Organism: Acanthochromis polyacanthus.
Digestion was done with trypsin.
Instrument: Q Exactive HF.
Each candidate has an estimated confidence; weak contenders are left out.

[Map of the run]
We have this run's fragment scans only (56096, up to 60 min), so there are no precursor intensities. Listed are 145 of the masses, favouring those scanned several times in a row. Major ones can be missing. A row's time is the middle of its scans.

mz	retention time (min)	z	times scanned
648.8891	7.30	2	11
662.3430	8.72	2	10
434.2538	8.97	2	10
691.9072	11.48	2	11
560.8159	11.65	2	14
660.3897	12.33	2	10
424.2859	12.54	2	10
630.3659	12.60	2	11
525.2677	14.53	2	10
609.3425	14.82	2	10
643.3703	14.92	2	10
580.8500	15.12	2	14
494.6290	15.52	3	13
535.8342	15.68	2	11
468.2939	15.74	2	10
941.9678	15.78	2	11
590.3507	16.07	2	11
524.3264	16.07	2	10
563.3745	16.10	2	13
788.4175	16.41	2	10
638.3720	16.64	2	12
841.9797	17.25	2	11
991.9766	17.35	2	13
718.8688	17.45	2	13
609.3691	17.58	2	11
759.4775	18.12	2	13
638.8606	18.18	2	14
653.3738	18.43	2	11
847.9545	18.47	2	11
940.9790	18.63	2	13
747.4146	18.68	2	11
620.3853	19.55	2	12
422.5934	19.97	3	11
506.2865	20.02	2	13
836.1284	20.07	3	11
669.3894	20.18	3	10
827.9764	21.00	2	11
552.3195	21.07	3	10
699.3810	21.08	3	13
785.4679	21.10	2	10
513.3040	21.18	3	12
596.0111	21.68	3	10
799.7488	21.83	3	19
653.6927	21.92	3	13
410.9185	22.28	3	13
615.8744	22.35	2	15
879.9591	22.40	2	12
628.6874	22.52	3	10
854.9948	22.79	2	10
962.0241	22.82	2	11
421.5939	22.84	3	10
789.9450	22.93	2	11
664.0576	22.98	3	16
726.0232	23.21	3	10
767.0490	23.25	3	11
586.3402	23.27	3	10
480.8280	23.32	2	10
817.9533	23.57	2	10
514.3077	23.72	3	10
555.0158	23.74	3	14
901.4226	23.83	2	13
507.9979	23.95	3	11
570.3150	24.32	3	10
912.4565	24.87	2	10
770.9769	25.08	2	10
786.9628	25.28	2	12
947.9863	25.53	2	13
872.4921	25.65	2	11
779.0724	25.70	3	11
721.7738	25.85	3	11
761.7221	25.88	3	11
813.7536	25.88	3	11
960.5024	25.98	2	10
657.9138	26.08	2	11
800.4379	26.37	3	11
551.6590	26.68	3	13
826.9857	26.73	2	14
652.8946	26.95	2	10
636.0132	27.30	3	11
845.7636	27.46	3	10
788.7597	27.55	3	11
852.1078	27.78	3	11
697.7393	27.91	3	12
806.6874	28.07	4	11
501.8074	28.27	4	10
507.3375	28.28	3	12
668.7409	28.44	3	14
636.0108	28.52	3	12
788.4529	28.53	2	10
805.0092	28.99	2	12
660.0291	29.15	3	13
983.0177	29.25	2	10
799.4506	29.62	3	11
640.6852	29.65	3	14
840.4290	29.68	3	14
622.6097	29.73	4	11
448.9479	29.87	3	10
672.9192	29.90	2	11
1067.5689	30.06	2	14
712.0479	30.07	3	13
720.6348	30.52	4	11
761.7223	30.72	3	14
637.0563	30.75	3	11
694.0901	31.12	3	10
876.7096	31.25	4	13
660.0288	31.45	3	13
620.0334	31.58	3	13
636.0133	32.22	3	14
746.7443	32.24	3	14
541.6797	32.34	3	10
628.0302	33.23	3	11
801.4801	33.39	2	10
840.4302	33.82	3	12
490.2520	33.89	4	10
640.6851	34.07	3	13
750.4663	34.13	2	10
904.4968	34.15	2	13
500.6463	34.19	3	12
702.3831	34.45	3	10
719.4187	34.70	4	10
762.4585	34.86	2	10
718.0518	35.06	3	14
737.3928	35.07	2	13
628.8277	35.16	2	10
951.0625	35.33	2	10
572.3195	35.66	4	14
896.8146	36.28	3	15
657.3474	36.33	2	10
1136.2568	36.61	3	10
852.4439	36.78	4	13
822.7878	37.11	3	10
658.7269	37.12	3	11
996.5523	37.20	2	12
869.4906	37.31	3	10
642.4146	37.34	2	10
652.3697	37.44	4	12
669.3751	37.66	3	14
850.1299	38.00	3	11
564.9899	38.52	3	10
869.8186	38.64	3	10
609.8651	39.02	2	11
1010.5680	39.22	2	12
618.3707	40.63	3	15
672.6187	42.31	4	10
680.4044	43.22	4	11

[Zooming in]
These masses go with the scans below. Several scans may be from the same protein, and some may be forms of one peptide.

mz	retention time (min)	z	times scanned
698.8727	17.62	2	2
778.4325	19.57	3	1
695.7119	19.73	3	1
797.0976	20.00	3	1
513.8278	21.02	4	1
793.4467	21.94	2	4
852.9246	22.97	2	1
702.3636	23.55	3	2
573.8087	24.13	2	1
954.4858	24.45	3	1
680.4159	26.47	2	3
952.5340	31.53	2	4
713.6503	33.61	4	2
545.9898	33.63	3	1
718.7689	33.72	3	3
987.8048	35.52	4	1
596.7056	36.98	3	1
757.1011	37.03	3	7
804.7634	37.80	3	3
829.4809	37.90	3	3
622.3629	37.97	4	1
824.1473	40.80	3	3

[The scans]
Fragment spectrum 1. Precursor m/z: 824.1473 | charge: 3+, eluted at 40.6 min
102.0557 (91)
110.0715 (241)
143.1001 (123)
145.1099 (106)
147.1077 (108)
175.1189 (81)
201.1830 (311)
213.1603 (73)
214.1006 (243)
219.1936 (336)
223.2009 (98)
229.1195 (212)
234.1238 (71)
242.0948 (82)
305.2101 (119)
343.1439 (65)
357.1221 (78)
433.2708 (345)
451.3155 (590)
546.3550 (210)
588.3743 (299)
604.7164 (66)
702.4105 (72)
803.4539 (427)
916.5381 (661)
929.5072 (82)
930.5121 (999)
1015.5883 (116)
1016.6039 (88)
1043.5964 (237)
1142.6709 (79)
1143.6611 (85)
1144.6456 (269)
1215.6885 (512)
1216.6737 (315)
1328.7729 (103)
Peptide: (itraq8)-QIQELVEAIVLPMNHK(itraq8)
Est. probability: 0.99
Fragment assignments:
mz,ion
102.0557,immonium E
110.0715,immonium H
213.1603,int LV
229.1195,int VE
305.2101,cleaved tag
343.1439,int PMN
433.2708,b1
451.3155,y1
546.3550,b2
588.3743,y2
803.4539,b4
916.5381,b5
930.5121,y5
1043.5964,y6
1142.6709,y7
1144.6456,b7
1215.6885,b8
1328.7729,b9

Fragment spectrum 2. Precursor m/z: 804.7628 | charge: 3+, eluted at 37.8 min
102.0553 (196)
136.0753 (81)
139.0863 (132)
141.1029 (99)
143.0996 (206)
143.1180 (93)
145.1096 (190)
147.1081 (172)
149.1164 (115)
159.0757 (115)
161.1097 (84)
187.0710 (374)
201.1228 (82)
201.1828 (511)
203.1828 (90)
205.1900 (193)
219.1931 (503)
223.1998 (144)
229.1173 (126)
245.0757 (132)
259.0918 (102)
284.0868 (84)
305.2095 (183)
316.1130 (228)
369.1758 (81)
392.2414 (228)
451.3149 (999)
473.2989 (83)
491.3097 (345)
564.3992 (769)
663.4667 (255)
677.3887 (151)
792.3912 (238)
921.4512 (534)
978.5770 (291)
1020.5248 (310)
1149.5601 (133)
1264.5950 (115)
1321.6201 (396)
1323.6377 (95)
Peptide: (itraq8)-SVWDEVEDGIGEEVLK(itraq8)
Est. probability: 0.99
Fragment assignments:
mz,ion
102.0553,immonium E
159.0757,int GE-CO
187.0710,int GE
201.1228,int EV-CO
229.1173,int EV
245.0757,int DE
259.0918,int EE
305.2095,cleaved tag
316.1130,int GEE
392.2414,b1
451.3149,y1
473.2989,b2-H2O
491.3097,b2
564.3992,y2
663.4667,y3
677.3887,b3
921.4512,b5
978.5770,y6
1020.5248,b6
1149.5601,b7
1264.5950,b8
1321.6201,b9

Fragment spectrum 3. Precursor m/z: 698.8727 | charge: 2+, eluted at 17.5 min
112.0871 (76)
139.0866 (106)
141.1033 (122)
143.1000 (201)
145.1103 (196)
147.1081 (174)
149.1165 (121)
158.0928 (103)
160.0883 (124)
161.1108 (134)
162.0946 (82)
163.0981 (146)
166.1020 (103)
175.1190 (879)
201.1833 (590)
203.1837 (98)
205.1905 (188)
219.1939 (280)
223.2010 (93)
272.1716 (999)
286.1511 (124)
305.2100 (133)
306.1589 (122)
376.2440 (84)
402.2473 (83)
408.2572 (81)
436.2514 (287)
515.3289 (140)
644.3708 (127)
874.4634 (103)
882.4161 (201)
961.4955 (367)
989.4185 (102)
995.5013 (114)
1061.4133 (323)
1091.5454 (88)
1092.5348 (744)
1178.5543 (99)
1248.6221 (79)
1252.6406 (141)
Peptide: (itraq8)-MSTEEIVQR
Est. probability: 0.99
Fragment assignments:
mz,ion
112.0871,immonium R-NH3
158.0928,y1-NH3
175.1190,y1
286.1511,y2-NH3
305.2100,cleaved tag
402.2473,y3
408.2572,a1
436.2514,b1
515.3289,y4
644.3708,y5
874.4634,y7
882.4161,b5
961.4955,y8
995.5013,b6

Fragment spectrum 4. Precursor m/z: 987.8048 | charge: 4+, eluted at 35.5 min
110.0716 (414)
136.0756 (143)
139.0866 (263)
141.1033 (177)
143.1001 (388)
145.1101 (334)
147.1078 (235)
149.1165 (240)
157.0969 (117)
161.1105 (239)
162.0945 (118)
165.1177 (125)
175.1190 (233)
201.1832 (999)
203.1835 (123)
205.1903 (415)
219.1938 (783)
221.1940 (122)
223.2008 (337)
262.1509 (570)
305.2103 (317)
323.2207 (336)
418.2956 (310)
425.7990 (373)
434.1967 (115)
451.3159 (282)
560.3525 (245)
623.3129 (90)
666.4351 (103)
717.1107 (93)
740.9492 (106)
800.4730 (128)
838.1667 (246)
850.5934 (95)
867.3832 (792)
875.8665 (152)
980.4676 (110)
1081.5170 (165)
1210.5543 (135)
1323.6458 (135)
Peptide: (itraq8)-LK(itraq8)PGDLVGVNK(itraq8)DSYLILETLPTEYDSR
Est. probability: 0.99
Fragment assignments:
mz,ion
136.0756,immonium Y
175.1190,y1
262.1509,y2
305.2103,cleaved tag
418.2956,b1
425.7990,b2 2+
434.1967,y7 2+
560.3525,b5 2+
666.4351,b7 2+
717.1107,b12 3+
800.4730,b14 3+
838.1667,b15 3+
850.5934,b2
867.3832,y7
875.8665,b16 3+
980.4676,y8
1081.5170,y9
1210.5543,y10
1323.6458,y11

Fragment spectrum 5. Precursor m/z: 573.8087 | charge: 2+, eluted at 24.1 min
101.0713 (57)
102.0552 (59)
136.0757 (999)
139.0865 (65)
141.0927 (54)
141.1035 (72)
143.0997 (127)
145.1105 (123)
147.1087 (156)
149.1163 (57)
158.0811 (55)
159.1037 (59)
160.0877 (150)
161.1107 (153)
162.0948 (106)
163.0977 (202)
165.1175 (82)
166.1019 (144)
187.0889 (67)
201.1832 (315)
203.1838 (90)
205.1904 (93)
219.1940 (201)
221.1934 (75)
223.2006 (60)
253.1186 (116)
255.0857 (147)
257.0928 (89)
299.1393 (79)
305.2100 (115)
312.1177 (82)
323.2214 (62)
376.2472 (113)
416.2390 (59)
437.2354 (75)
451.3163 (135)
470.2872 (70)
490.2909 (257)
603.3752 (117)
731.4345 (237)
Peptide: (itraq8)-ANLQYYA
Est. probability: 0.98
Fragment assignments:
mz,ion
101.0713,immonium Q
136.0757,immonium Y
253.1186,y2
305.2100,cleaved tag
376.2472,b1
490.2909,b2
603.3752,b3
731.4345,b4

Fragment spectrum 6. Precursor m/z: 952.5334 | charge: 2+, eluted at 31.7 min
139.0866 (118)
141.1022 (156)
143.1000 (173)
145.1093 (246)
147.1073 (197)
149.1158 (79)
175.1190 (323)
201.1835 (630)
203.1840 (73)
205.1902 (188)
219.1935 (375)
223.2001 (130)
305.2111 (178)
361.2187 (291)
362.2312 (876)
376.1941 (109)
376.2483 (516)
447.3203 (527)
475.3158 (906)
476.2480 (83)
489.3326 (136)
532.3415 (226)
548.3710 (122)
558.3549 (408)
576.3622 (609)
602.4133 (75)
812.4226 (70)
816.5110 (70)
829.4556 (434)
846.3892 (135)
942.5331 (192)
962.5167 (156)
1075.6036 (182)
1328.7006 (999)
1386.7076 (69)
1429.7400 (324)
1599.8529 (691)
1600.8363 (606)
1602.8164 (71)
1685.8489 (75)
Peptide: (itraq8)-GLTPTGMLPSGVLSGGR
Est. probability: 0.90
Fragment assignments:
mz,ion
175.1190,y1
305.2111,cleaved tag
362.2312,b1
376.1941,y4
447.3203,a2
475.3158,b2
548.3710,a3
558.3549,b3-H2O
576.3622,b3
812.4226,y9-NH3
829.4556,y9
942.5331,y10
962.5167,b7
1075.6036,b8
1328.7006,y14
1429.7400,y15

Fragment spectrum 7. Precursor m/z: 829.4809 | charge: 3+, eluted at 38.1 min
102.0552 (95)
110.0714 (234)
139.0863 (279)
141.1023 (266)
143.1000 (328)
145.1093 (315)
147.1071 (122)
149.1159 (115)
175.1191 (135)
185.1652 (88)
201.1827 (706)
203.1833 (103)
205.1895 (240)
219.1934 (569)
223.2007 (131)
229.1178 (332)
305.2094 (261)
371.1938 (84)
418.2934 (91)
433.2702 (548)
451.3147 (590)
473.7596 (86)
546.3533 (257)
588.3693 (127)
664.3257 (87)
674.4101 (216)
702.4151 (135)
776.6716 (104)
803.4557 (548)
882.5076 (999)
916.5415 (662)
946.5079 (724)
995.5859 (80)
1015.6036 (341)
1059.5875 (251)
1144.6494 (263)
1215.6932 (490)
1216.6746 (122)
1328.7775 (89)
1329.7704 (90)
Compared with scan 1, this peptide measures about 16.00 Da heavier. The peaks in common include scan 1's b2, b4, b5, b7, b8, b9, y1 and y2. Moved by the same mass: that scan's y5 to 946.5079, y6 to 1059.5875.
Peptide: (itraq8)-QIQELVEAIVLPM(ox)NHK(itraq8)
Est. probability: 0.99
Fragment assignments:
mz,ion
102.0552,immonium E
110.0714,immonium H
229.1178,int VE
305.2094,cleaved tag
371.1938,int IQE
433.2702,b1
451.3147,y1
473.7596,y5 2+
546.3533,b2
588.3693,y2
674.4101,b3
702.4151,y3
803.4557,b4
882.5076,y5-CH4SO
916.5415,b5
946.5079,y5
995.5859,y6-CH4SO
1015.6036,b6
1059.5875,y6
1144.6494,b7
1215.6932,b8
1328.7775,b9
1329.7704,b9 iso1

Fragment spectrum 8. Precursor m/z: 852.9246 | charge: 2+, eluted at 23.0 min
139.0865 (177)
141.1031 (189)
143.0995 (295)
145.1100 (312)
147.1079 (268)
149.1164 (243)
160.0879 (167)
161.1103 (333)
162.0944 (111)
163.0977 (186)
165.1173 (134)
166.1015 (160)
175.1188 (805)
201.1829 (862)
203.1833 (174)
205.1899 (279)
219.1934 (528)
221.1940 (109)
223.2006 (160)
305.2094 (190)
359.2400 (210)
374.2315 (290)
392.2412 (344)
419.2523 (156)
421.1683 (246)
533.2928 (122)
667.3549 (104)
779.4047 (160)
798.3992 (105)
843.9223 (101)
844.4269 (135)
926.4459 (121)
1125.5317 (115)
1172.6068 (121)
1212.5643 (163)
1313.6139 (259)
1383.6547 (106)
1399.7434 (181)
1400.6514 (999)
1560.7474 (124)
Peptide: (itraq8)-STSSMQGFSELAR
Est. probability: 0.99
Fragment assignments:
mz,ion
175.1188,y1
305.2094,cleaved tag
359.2400,y3
392.2412,b1
421.1683,int GFSE
667.3549,b4
779.4047,y7
798.3992,b5
843.9223,p-H2O 2+
844.4269,p-H2O 2+ iso1
926.4459,b6
1125.5317,y10
1212.5643,y11
1313.6139,y12

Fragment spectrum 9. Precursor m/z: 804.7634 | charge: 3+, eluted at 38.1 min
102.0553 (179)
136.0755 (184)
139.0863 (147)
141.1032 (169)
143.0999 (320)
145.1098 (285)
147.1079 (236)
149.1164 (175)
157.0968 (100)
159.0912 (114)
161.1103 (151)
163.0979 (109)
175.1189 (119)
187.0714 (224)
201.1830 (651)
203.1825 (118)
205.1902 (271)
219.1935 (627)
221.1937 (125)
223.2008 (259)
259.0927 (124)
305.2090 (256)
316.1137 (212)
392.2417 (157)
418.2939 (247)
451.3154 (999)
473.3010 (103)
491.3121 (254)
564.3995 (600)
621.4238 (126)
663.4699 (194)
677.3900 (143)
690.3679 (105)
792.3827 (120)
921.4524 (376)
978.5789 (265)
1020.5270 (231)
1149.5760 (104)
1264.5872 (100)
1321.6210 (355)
The same precursor as scan 2 and at about the same time. Recurring here: scan 2's b6, b7, b8, b9, y1, y2, y3 and y6.
Peptide: (itraq8)-SVWDEVEDGIGEEVLK(itraq8)
Est. probability: 0.99
Fragment assignments:
mz,ion
102.0553,immonium E
159.0912,immonium W
187.0714,int GE
259.0927,int EE
305.2090,cleaved tag
316.1137,int GEE
392.2417,b1
451.3154,y1
473.3010,b2-H2O
491.3121,b2
564.3995,y2
663.4699,y3
677.3900,b3
921.4524,b5
978.5789,y6
1020.5270,b6
1149.5760,b7
1264.5872,b8
1321.6210,b9

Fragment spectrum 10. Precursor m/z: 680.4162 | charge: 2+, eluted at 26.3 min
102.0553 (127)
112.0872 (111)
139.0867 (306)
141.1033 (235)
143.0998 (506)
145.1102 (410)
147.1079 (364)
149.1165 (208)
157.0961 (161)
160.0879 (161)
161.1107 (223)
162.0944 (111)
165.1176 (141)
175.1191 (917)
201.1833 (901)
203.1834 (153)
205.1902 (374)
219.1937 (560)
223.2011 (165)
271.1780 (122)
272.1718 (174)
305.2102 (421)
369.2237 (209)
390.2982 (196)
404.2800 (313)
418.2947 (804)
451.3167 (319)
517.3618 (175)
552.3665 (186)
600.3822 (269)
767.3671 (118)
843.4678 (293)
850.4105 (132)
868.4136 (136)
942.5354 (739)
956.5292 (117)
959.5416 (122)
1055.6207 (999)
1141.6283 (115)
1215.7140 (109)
Peptide: (itraq8)-IVNEGAAILR
Est. probability: 0.99
Fragment assignments:
mz,ion
102.0553,immonium E
112.0872,immonium R-NH3
175.1191,y1
271.1780,y2-NH3
305.2102,cleaved tag
390.2982,a1
418.2947,b1
517.3618,b2
600.3822,y6
843.4678,y8
942.5354,y9
959.5416,b7

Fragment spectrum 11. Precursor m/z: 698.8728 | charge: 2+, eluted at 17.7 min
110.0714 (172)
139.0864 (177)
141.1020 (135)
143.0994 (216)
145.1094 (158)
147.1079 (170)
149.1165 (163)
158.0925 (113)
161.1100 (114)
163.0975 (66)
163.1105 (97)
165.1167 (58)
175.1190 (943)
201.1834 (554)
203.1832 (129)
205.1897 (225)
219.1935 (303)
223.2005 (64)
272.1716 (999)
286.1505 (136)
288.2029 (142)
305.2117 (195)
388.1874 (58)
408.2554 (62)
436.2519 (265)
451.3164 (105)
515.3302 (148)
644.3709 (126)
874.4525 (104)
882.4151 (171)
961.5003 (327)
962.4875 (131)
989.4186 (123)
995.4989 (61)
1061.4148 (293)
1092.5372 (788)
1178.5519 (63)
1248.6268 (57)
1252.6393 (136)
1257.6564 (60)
The same precursor as scan 3 and at about the same time. Recurring here: that scan's b1, b5, b6, y1, y4, y5, y7 and y8.
Peptide: (itraq8)-MSTEEIVQR
Est. probability: 0.99
Fragment assignments:
mz,ion
158.0925,y1-NH3
175.1190,y1
286.1505,y2-NH3
305.2117,cleaved tag
408.2554,a1
436.2519,b1
515.3302,y4
644.3709,y5
874.4525,y7
882.4151,b5
961.5003,y8
995.4989,b6

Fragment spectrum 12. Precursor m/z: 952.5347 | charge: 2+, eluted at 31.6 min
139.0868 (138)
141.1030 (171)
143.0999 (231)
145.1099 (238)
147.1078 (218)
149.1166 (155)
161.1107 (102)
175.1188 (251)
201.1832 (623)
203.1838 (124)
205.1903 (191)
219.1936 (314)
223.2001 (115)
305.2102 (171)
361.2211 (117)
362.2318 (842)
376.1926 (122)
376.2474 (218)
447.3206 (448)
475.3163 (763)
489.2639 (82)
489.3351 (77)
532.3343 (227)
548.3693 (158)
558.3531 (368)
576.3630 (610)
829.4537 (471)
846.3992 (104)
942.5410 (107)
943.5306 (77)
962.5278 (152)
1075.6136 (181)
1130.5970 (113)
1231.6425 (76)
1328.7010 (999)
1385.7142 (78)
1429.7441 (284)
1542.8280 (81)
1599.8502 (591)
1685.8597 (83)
Same precursor as scan 6 and at about the same time. Recurring here: scan 6's b7, b8, y1, y4, y9, y10, y14 and y15.
Peptide: (itraq8)-GLTPTGMLPSGVLSGGR
Est. probability: 0.99
Fragment assignments:
mz,ion
175.1188,y1
305.2102,cleaved tag
362.2318,b1
376.1926,y4
447.3206,a2
475.3163,b2
548.3693,a3
558.3531,b3-H2O
576.3630,b3
829.4537,y9
942.5410,y10
943.5306,p-H2O 2+
962.5278,b7
1075.6136,b8
1130.5970,y12
1231.6425,y13
1328.7010,y14
1429.7441,y15
1542.8280,y16

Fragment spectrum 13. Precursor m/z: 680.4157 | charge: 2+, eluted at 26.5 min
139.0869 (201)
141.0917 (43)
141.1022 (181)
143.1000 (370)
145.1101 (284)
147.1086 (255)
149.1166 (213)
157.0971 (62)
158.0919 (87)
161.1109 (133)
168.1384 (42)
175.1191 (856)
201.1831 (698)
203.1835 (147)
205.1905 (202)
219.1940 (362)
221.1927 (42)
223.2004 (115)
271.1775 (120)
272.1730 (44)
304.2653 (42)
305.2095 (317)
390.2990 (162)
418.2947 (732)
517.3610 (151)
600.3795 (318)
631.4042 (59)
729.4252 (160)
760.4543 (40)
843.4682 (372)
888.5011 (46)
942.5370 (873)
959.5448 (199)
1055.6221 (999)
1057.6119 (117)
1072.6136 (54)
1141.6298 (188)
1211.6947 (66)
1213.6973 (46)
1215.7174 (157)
The same precursor as scan 10 and at about the same time. Recurring here: scan 10's b1, b2, b7, y1, y6, y8 and y9.
Peptide: (itraq8)-IVNEGAAILR
Est. probability: 0.99
Fragment assignments:
mz,ion
158.0919,y1-NH3
175.1191,y1
271.1775,y2-NH3
305.2095,cleaved tag
390.2990,a1
418.2947,b1
517.3610,b2
600.3795,y6
631.4042,b3
729.4252,y7
760.4543,b4
843.4682,y8
888.5011,b6
942.5370,y9
959.5448,b7
1055.6221,b8-NH3
1072.6136,b8

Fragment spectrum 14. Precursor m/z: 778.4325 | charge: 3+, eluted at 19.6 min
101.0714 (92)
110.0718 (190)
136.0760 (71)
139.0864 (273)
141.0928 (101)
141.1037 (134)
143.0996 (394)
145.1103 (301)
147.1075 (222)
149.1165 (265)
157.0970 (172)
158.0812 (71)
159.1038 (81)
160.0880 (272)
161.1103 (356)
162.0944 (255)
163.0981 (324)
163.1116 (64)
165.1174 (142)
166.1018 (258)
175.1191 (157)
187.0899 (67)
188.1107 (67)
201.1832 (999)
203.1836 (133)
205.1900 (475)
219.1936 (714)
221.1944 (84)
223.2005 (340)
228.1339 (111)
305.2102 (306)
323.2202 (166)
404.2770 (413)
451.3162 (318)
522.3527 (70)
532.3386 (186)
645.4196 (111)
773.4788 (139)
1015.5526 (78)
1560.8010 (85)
Peptide: (itraq8)-VQIQPESDLPREGEK(itraq8)
Est. probability: 0.90
Fragment assignments:
mz,ion
101.0714,immonium Q
305.2102,cleaved tag
404.2770,b1
451.3162,y1
532.3386,b2
645.4196,b3
773.4788,b4
1560.8010,y11

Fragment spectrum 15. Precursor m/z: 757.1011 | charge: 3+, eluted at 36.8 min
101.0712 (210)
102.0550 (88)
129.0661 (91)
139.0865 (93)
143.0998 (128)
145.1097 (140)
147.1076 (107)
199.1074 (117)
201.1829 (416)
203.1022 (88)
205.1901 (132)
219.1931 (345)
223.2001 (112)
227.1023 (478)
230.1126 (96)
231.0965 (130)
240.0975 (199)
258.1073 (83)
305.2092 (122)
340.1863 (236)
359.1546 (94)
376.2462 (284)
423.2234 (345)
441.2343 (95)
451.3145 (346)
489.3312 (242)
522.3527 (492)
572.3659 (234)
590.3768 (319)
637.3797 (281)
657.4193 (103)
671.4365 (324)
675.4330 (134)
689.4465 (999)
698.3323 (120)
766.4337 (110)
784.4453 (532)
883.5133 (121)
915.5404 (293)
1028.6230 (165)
Peptide: (itraq8)-ALTVPELTQQVFDAK(itraq8) selected as M+1
Est. probability: 0.90
Fragment assignments:
mz,ion
101.0712,immonium Q
102.0550,immonium E
199.1074,int PE-CO
227.1023,int PE
230.1126,int TQ
305.2092,cleaved tag
340.1863,int PEL
376.2462,b1
441.2343,int PELT
451.3145,y1
489.3312,b2
522.3527,y2
572.3659,b3-H2O
590.3768,b3
637.3797,y3
671.4365,b4-H2O
689.4465,b4
766.4337,y4-H2O
784.4453,y4
883.5133,y5
915.5404,b6
1028.6230,b7

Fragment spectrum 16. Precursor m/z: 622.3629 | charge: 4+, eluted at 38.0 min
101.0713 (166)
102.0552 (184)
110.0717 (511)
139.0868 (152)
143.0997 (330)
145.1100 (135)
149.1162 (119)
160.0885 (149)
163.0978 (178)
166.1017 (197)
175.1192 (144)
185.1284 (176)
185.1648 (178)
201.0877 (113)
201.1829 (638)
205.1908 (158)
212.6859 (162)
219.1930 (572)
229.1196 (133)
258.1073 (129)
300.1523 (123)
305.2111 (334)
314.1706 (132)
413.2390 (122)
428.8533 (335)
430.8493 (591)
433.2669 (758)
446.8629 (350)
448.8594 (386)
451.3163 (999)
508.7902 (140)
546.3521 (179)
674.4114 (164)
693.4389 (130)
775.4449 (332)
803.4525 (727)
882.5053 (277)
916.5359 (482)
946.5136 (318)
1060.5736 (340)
The same neutral mass as scan 7, at another charge and at about the same time. Recurring here: scan 7's b1, b2, b3, b4, b5 and y1.
Peptide: (itraq8)-QIQELVEAIVLPM(ox)NHK(itraq8)
Est. probability: 0.90
Fragment assignments:
mz,ion
101.0713,immonium Q
102.0552,immonium E
110.0717,immonium H
300.1523,int VEA
305.2111,cleaved tag
314.1706,int EAI
413.2390,int LVEA
433.2669,b1
451.3163,y1
546.3521,b2
674.4114,b3
803.4525,b4
882.5053,y5-CH4SO
916.5359,b5

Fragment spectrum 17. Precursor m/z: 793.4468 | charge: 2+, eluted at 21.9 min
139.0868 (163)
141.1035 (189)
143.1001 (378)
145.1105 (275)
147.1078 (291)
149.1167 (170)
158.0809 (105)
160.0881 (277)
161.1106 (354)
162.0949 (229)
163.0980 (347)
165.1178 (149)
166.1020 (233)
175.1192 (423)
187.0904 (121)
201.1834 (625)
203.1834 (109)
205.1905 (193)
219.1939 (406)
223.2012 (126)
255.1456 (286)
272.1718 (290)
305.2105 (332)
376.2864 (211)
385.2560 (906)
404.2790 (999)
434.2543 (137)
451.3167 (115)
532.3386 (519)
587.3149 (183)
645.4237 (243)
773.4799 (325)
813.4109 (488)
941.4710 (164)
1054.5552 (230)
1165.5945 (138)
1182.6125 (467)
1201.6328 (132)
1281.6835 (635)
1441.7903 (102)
Relative to scan 14, the neutral mass is about 747.40 Da lighter. Shared peaks include that scan's b1, b2, b3 and b4. Shifted by that mass: that scan's y11 to 813.4109 (y7 here).
Peptide: (itraq8)-VQIQPESDLPR
Est. probability: 0.99
Fragment assignments:
mz,ion
175.1192,y1
255.1456,y2-NH3
272.1718,y2
305.2105,cleaved tag
376.2864,a1
385.2560,y3
404.2790,b1
532.3386,b2
587.3149,y5
645.4237,b3
773.4799,b4
813.4109,y7
941.4710,y8
1054.5552,y9
1165.5945,y10-NH3
1182.6125,y10
1201.6328,b8

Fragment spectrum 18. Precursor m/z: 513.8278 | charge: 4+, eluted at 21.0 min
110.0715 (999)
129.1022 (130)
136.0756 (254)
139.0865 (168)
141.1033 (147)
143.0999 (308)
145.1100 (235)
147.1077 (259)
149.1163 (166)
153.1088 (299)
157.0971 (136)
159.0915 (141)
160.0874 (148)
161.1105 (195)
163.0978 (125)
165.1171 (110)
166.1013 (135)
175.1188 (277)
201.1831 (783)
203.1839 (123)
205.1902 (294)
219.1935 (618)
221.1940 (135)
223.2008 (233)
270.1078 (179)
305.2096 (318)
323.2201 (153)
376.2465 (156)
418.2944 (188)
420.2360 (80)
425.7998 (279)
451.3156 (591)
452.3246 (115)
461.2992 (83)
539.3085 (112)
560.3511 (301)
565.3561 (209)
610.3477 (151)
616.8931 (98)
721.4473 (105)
Against scan 4, the neutral mass is about 1895.91 Da lighter. Recurring here: scan 4's b1, b2 2+ and b5 2+.
Peptide: (itraq8)-LK(itraq8)PGDLVGVNK(itraq8)
Est. probability: 0.99
Fragment assignments:
mz,ion
305.2096,cleaved tag
418.2944,b1
425.7998,b2 2+
451.3156,y1
560.3511,b5 2+
565.3561,y2
616.8931,b6 2+
721.4473,y4

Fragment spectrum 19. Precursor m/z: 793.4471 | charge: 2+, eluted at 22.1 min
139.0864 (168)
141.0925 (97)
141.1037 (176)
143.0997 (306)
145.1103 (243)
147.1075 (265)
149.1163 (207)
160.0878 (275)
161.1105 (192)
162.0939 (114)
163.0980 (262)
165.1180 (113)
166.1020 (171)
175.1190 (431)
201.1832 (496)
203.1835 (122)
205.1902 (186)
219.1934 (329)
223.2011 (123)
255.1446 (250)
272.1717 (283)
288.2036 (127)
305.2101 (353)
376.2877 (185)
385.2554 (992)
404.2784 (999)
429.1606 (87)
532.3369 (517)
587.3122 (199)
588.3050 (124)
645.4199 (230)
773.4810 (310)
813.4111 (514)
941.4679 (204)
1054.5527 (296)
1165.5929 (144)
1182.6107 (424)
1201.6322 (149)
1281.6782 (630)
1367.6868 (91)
The same precursor as scan 17 and at about the same time. The peaks in common include scan 17's y1, y2, y3, y5, y7, y8, y9 and y10.
Peptide: (itraq8)-VQIQPESDLPR
Est. probability: 0.99
Fragment assignments:
mz,ion
175.1190,y1
255.1446,y2-NH3
272.1717,y2
305.2101,cleaved tag
376.2877,a1
385.2554,y3
404.2784,b1
429.1606,int PESD
532.3369,b2
587.3122,y5
645.4199,b3
773.4810,b4
813.4111,y7
941.4679,y8
1054.5527,y9
1165.5929,y10-NH3
1182.6107,y10
1201.6322,b8

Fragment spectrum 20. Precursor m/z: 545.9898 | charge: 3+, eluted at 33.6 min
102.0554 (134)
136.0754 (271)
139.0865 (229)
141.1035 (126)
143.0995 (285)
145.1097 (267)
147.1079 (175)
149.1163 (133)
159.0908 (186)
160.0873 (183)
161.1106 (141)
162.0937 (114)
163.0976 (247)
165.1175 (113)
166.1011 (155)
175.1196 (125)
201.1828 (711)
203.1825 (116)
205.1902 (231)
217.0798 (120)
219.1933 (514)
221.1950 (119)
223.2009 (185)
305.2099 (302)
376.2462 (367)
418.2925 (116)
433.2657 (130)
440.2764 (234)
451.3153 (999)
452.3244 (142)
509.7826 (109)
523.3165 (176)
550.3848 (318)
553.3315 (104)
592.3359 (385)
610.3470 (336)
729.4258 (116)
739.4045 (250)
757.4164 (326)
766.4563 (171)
Peptide: (itraq8)-AFSFLSEVK(itraq8)
Est. probability: 0.99
Fragment assignments:
mz,ion
102.0554,immonium E
305.2099,cleaved tag
376.2462,b1
440.2764,y5 2+
451.3153,y1
523.3165,b2
550.3848,y2
592.3359,b3-H2O
610.3470,b3
729.4258,a4
739.4045,b4-H2O
757.4164,b4
766.4563,y4

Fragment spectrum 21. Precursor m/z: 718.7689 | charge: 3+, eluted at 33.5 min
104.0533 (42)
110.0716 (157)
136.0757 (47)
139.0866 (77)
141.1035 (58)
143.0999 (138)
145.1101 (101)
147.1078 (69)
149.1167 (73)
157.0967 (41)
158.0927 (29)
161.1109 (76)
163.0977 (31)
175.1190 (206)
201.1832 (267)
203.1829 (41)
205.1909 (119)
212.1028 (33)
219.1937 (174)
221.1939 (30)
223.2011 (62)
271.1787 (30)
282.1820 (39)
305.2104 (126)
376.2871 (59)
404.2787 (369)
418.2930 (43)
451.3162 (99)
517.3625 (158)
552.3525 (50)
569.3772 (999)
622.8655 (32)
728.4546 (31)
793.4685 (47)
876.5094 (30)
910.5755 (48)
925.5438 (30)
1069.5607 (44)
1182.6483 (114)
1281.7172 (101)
Peptide: (itraq8)-VIAATNRVDILDPALLR
Est. probability: 0.90
Fragment assignments:
mz,ion
158.0927,y1-NH3
175.1190,y1
271.1787,y2-NH3
282.1820,int PAL
305.2104,cleaved tag
376.2871,a1
404.2787,b1
517.3625,b2
552.3525,y5-NH3
569.3772,y5
622.8655,b9 2+
793.4685,b12 2+
910.5755,y8
925.5438,b15-NH3 2+

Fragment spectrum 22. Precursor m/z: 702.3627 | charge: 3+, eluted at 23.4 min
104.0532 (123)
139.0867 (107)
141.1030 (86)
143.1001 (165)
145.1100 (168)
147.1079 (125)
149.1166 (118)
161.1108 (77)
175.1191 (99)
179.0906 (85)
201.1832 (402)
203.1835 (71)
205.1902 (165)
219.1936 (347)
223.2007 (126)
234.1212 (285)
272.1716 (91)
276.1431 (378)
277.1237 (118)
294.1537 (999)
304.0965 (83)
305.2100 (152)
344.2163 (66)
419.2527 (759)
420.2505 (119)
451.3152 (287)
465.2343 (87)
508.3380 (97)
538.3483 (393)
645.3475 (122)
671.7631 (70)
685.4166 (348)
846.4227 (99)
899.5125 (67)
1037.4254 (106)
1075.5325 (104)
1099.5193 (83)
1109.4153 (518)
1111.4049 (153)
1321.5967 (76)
Peptide: (itraq8)-NPESNTAGMDVFSK(itraq8)
Est. probability: 0.99
Fragment assignments:
mz,ion
104.0532,immonium M
304.0965,int GMD
305.2100,cleaved tag
419.2527,b1
451.3152,y1
538.3483,y2
645.3475,b3
685.4166,y3
846.4227,b5
899.5125,y5
1075.5325,b8
1321.5967,b10

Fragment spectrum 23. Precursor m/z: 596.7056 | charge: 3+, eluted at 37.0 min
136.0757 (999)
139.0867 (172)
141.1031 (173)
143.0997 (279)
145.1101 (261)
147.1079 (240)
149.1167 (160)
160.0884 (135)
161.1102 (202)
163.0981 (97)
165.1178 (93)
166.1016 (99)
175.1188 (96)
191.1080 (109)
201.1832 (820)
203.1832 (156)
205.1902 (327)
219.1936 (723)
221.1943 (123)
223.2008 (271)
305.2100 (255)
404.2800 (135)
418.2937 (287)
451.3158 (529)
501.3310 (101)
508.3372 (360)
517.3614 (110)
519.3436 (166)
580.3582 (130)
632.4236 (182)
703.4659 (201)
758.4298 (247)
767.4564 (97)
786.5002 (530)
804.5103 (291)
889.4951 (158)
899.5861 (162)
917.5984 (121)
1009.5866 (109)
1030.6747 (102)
Peptide: (itraq8)-LTLATLLYSGK(itraq8)
Est. probability: 0.99
Fragment assignments:
mz,ion
136.0757,immonium Y
305.2100,cleaved tag
418.2937,b1
451.3158,y1
501.3310,b2-H2O
508.3372,y2
519.3436,b2
632.4236,b3
703.4659,b4
758.4298,y4
786.5002,b5-H2O
804.5103,b5
899.5861,b6-H2O
917.5984,b6
1030.6747,b7

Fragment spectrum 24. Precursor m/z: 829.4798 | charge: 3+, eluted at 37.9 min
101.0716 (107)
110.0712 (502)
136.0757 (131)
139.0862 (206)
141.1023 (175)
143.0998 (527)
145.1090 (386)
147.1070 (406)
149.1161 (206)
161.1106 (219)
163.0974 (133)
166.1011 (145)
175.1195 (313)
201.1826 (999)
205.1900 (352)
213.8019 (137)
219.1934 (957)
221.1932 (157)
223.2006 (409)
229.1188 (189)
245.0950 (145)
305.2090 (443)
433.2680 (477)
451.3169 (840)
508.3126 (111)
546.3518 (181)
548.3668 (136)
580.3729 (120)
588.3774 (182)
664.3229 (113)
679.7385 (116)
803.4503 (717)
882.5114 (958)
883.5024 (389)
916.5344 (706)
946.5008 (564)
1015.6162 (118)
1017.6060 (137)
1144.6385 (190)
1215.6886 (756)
The same precursor as scan 7 and at about the same time. Recurring here: that scan's b4, b5, b6, b7, b8, y1, y2 and y5.
Peptide: (itraq8)-QIQELVEAIVLPM(ox)NHK(itraq8)
Est. probability: 0.99
Fragment assignments:
mz,ion
101.0716,immonium Q
110.0712,immonium H
305.2090,cleaved tag
433.2680,b1
451.3169,y1
546.3518,b2
588.3774,y2
803.4503,b4
916.5344,b5
946.5008,y5
1015.6162,b6
1144.6385,b7
1215.6886,b8

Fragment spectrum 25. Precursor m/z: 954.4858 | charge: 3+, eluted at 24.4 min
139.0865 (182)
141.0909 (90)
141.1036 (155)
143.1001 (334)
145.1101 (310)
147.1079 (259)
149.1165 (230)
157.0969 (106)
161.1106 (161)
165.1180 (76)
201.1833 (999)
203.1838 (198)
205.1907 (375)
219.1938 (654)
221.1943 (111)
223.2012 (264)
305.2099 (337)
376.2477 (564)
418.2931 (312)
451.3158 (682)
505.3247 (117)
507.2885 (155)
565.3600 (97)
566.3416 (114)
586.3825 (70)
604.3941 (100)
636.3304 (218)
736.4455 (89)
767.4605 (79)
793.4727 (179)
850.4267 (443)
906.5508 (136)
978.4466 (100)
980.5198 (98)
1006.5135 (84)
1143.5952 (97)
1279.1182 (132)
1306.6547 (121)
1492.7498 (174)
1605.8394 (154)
Peptide: (itraq8)-AMEVDERPTEQYSDIGGLDK(itraq8)
Est. probability: 0.90
Fragment assignments:
mz,ion
305.2099,cleaved tag
376.2477,b1
451.3158,y1
507.2885,b2
566.3416,y2
636.3304,b3
736.4455,y4
793.4727,y5
850.4267,b5
906.5508,y6
978.4466,b14 2+
1006.5135,y15 2+

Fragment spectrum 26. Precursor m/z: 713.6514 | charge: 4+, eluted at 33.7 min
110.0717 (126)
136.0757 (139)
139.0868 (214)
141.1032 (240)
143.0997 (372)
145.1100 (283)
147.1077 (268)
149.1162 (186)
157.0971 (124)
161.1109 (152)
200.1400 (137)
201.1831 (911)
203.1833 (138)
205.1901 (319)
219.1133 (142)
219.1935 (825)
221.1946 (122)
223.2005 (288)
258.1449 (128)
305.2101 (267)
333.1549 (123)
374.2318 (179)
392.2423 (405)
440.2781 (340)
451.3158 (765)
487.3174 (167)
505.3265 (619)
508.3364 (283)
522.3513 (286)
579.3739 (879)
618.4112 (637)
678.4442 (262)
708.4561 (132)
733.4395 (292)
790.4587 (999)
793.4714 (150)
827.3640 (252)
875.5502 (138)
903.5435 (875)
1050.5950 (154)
Peptide: none found

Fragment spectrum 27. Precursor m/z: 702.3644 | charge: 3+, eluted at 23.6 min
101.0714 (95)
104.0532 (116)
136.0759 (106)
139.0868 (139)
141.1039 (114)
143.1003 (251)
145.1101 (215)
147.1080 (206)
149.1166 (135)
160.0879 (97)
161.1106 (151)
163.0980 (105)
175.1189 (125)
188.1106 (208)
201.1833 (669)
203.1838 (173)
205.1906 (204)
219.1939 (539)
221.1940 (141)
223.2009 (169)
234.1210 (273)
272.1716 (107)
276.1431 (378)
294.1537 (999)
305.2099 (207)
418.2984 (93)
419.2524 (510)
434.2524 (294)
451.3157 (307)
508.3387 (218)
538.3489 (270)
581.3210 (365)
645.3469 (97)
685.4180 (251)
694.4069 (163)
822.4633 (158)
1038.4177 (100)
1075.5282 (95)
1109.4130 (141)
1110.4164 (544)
Same precursor as scan 22 and at about the same time. Recurring here: that scan's b1, b3, b8, y1, y2 and y3.
Peptide: (itraq8)-NPESNTAGMDVFSK(itraq8)
Est. probability: 0.90
Fragment assignments:
mz,ion
104.0532,immonium M
305.2099,cleaved tag
419.2524,b1
451.3157,y1
538.3489,y2
645.3469,b3
685.4180,y3
1075.5282,b8

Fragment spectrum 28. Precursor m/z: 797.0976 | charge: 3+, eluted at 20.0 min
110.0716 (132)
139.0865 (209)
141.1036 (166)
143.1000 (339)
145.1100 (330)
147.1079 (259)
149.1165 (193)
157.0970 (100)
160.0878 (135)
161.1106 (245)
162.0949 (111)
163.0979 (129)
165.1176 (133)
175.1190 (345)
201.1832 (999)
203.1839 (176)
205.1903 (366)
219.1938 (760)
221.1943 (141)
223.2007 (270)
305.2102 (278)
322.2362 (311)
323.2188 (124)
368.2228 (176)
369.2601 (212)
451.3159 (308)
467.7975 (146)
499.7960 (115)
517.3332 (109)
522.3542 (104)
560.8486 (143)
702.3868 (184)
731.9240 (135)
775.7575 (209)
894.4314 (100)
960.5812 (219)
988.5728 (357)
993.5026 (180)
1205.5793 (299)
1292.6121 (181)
Peptide: (itraq8)-K(itraq8)M(ox)NVSPDVNYEELAR
Est. probability: 0.90
Fragment assignments:
mz,ion
175.1190,y1
305.2102,cleaved tag
369.2601,b1 2+
499.7960,b3 2+
775.7575,p-CH4SO 3+
894.4314,y7
993.5026,y8
1205.5793,y10
1292.6121,y11

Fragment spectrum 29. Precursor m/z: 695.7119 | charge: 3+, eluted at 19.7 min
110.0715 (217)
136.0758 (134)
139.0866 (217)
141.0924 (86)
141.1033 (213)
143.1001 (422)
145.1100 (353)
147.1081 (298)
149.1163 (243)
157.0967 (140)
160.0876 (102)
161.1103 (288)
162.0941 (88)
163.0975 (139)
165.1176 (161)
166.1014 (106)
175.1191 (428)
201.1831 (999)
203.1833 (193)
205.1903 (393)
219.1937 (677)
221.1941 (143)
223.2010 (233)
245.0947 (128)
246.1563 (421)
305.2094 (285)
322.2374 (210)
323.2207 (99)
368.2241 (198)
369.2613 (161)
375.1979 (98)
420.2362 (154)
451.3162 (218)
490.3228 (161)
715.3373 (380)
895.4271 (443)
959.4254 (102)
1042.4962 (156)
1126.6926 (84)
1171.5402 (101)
Peptide: (itraq8)-K(itraq8)IEFPM(ox)PNEEAR
Est. probability: 0.99
Fragment assignments:
mz,ion
175.1191,y1
246.1563,y2
369.2613,b1 2+
375.1979,y3
490.3228,b3 2+
715.3373,y6
895.4271,y8-CH4SO
959.4254,y8
1042.4962,y9-CH4SO
1171.5402,y10-CH4SO

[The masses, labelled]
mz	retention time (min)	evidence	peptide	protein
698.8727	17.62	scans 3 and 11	(itraq8)-MSTEEIVQR	Proteasome 26S subunit, ATPase 3 (A0A3Q1FJS8)
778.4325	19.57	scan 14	(itraq8)-VQIQPESDLPREGEK(itraq8)	Cell adhesion molecule 3 (A0A3Q1EFJ7)
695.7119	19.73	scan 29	(itraq8)-K(itraq8)IEFPM(ox)PNEEAR	Proteasome 26S subunit, ATPase 3 (A0A3Q1FJS8)
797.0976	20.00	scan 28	(itraq8)-K(itraq8)M(ox)NVSPDVNYEELAR	Proteasome 26S subunit, ATPase 3 (A0A3Q1FJS8)
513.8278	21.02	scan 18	(itraq8)-LK(itraq8)PGDLVGVNK(itraq8)	Proteasome 26S subunit, ATPase 3 (A0A3Q1FJS8)
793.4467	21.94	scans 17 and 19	(itraq8)-VQIQPESDLPR	Cell adhesion molecule 3 (A0A3Q1EFJ7)
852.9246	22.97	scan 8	(itraq8)-STSSMQGFSELAR	Protein-serine/threonine kinase (A0A3Q1EDU6)
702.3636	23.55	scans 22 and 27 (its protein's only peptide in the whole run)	(itraq8)-NPESNTAGMDVFSK(itraq8)	Chloride intracellular channel protein (A0A3Q1FQ41) (rests on one peptide)
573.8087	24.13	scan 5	(itraq8)-ANLQYYA	Proteasome 26S subunit, ATPase 3 (A0A3Q1FJS8)
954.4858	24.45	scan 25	(itraq8)-AMEVDERPTEQYSDIGGLDK(itraq8)	Proteasome 26S subunit, ATPase 3 (A0A3Q1FJS8)
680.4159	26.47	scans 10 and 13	(itraq8)-IVNEGAAILR	Serine/threonine-protein phosphatase (A0A3Q1G879)
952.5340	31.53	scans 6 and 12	(itraq8)-GLTPTGMLPSGVLSGGR	Serine/threonine-protein phosphatase (A0A3Q1G879)
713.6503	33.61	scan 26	unknown	-
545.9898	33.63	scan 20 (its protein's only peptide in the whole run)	(itraq8)-AFSFLSEVK(itraq8)	Vesicle-associated membrane protein 7 (A0A3Q1FS48) (rests on one peptide)
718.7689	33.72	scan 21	(itraq8)-VIAATNRVDILDPALLR	Proteasome 26S subunit, ATPase 3 (A0A3Q1FJS8)
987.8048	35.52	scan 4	(itraq8)-LK(itraq8)PGDLVGVNK(itraq8)DSYLILETLPTEYDSR	Proteasome 26S subunit, ATPase 3 (A0A3Q1FJS8)
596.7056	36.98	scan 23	(itraq8)-LTLATLLYSGK(itraq8)	Protein-serine/threonine kinase (A0A3Q1EDU6)
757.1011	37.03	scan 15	(itraq8)-ALTVPELTQQVFDAK(itraq8) selected as M+1	a variant or close relative of Tubulin beta chain (A0A3Q1GG69)
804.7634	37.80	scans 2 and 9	(itraq8)-SVWDEVEDGIGEEVLK(itraq8)	Proteasome 26S subunit, ATPase 3 (A0A3Q1FJS8)
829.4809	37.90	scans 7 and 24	(itraq8)-QIQELVEAIVLPM(ox)NHK(itraq8)	Proteasome 26S subunit, ATPase 3 (A0A3Q1FJS8)
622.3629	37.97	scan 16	(itraq8)-QIQELVEAIVLPM(ox)NHK(itraq8)	Proteasome 26S subunit, ATPase 3 (A0A3Q1FJS8)
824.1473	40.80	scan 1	(itraq8)-QIQELVEAIVLPMNHK(itraq8)	Proteasome 26S subunit, ATPase 3 (A0A3Q1FJS8)

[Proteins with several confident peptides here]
- Scans 1, 2, 3, 4, 5, 7, 9, 11, 16, 18, 21, 24, 25, 28 and 29: 10 peptides of Proteasome 26S subunit, ATPase 3 (A0A3Q1FJS8). These scans cover residues 21-45, 146-172, 175-210, 329-345, 352-363, 373-387 and 434-440 of its 440 residues.
- Scans 6, 10, 12 and 13: 2 peptides of Serine/threonine-protein phosphatase (A0A3Q1G879). These scans cover residues 63-72 and 425-441 of its 505 residues.
- Scans 8 and 23: 2 peptides of Protein-serine/threonine kinase (A0A3Q1EDU6). These scans cover residues 50-62 and 88-98 of its 429 residues.
- Scans 14, 17 and 19: 2 peptides of Cell adhesion molecule 3 (A0A3Q1EFJ7). These scans cover residues 239-253 of its 403 residues.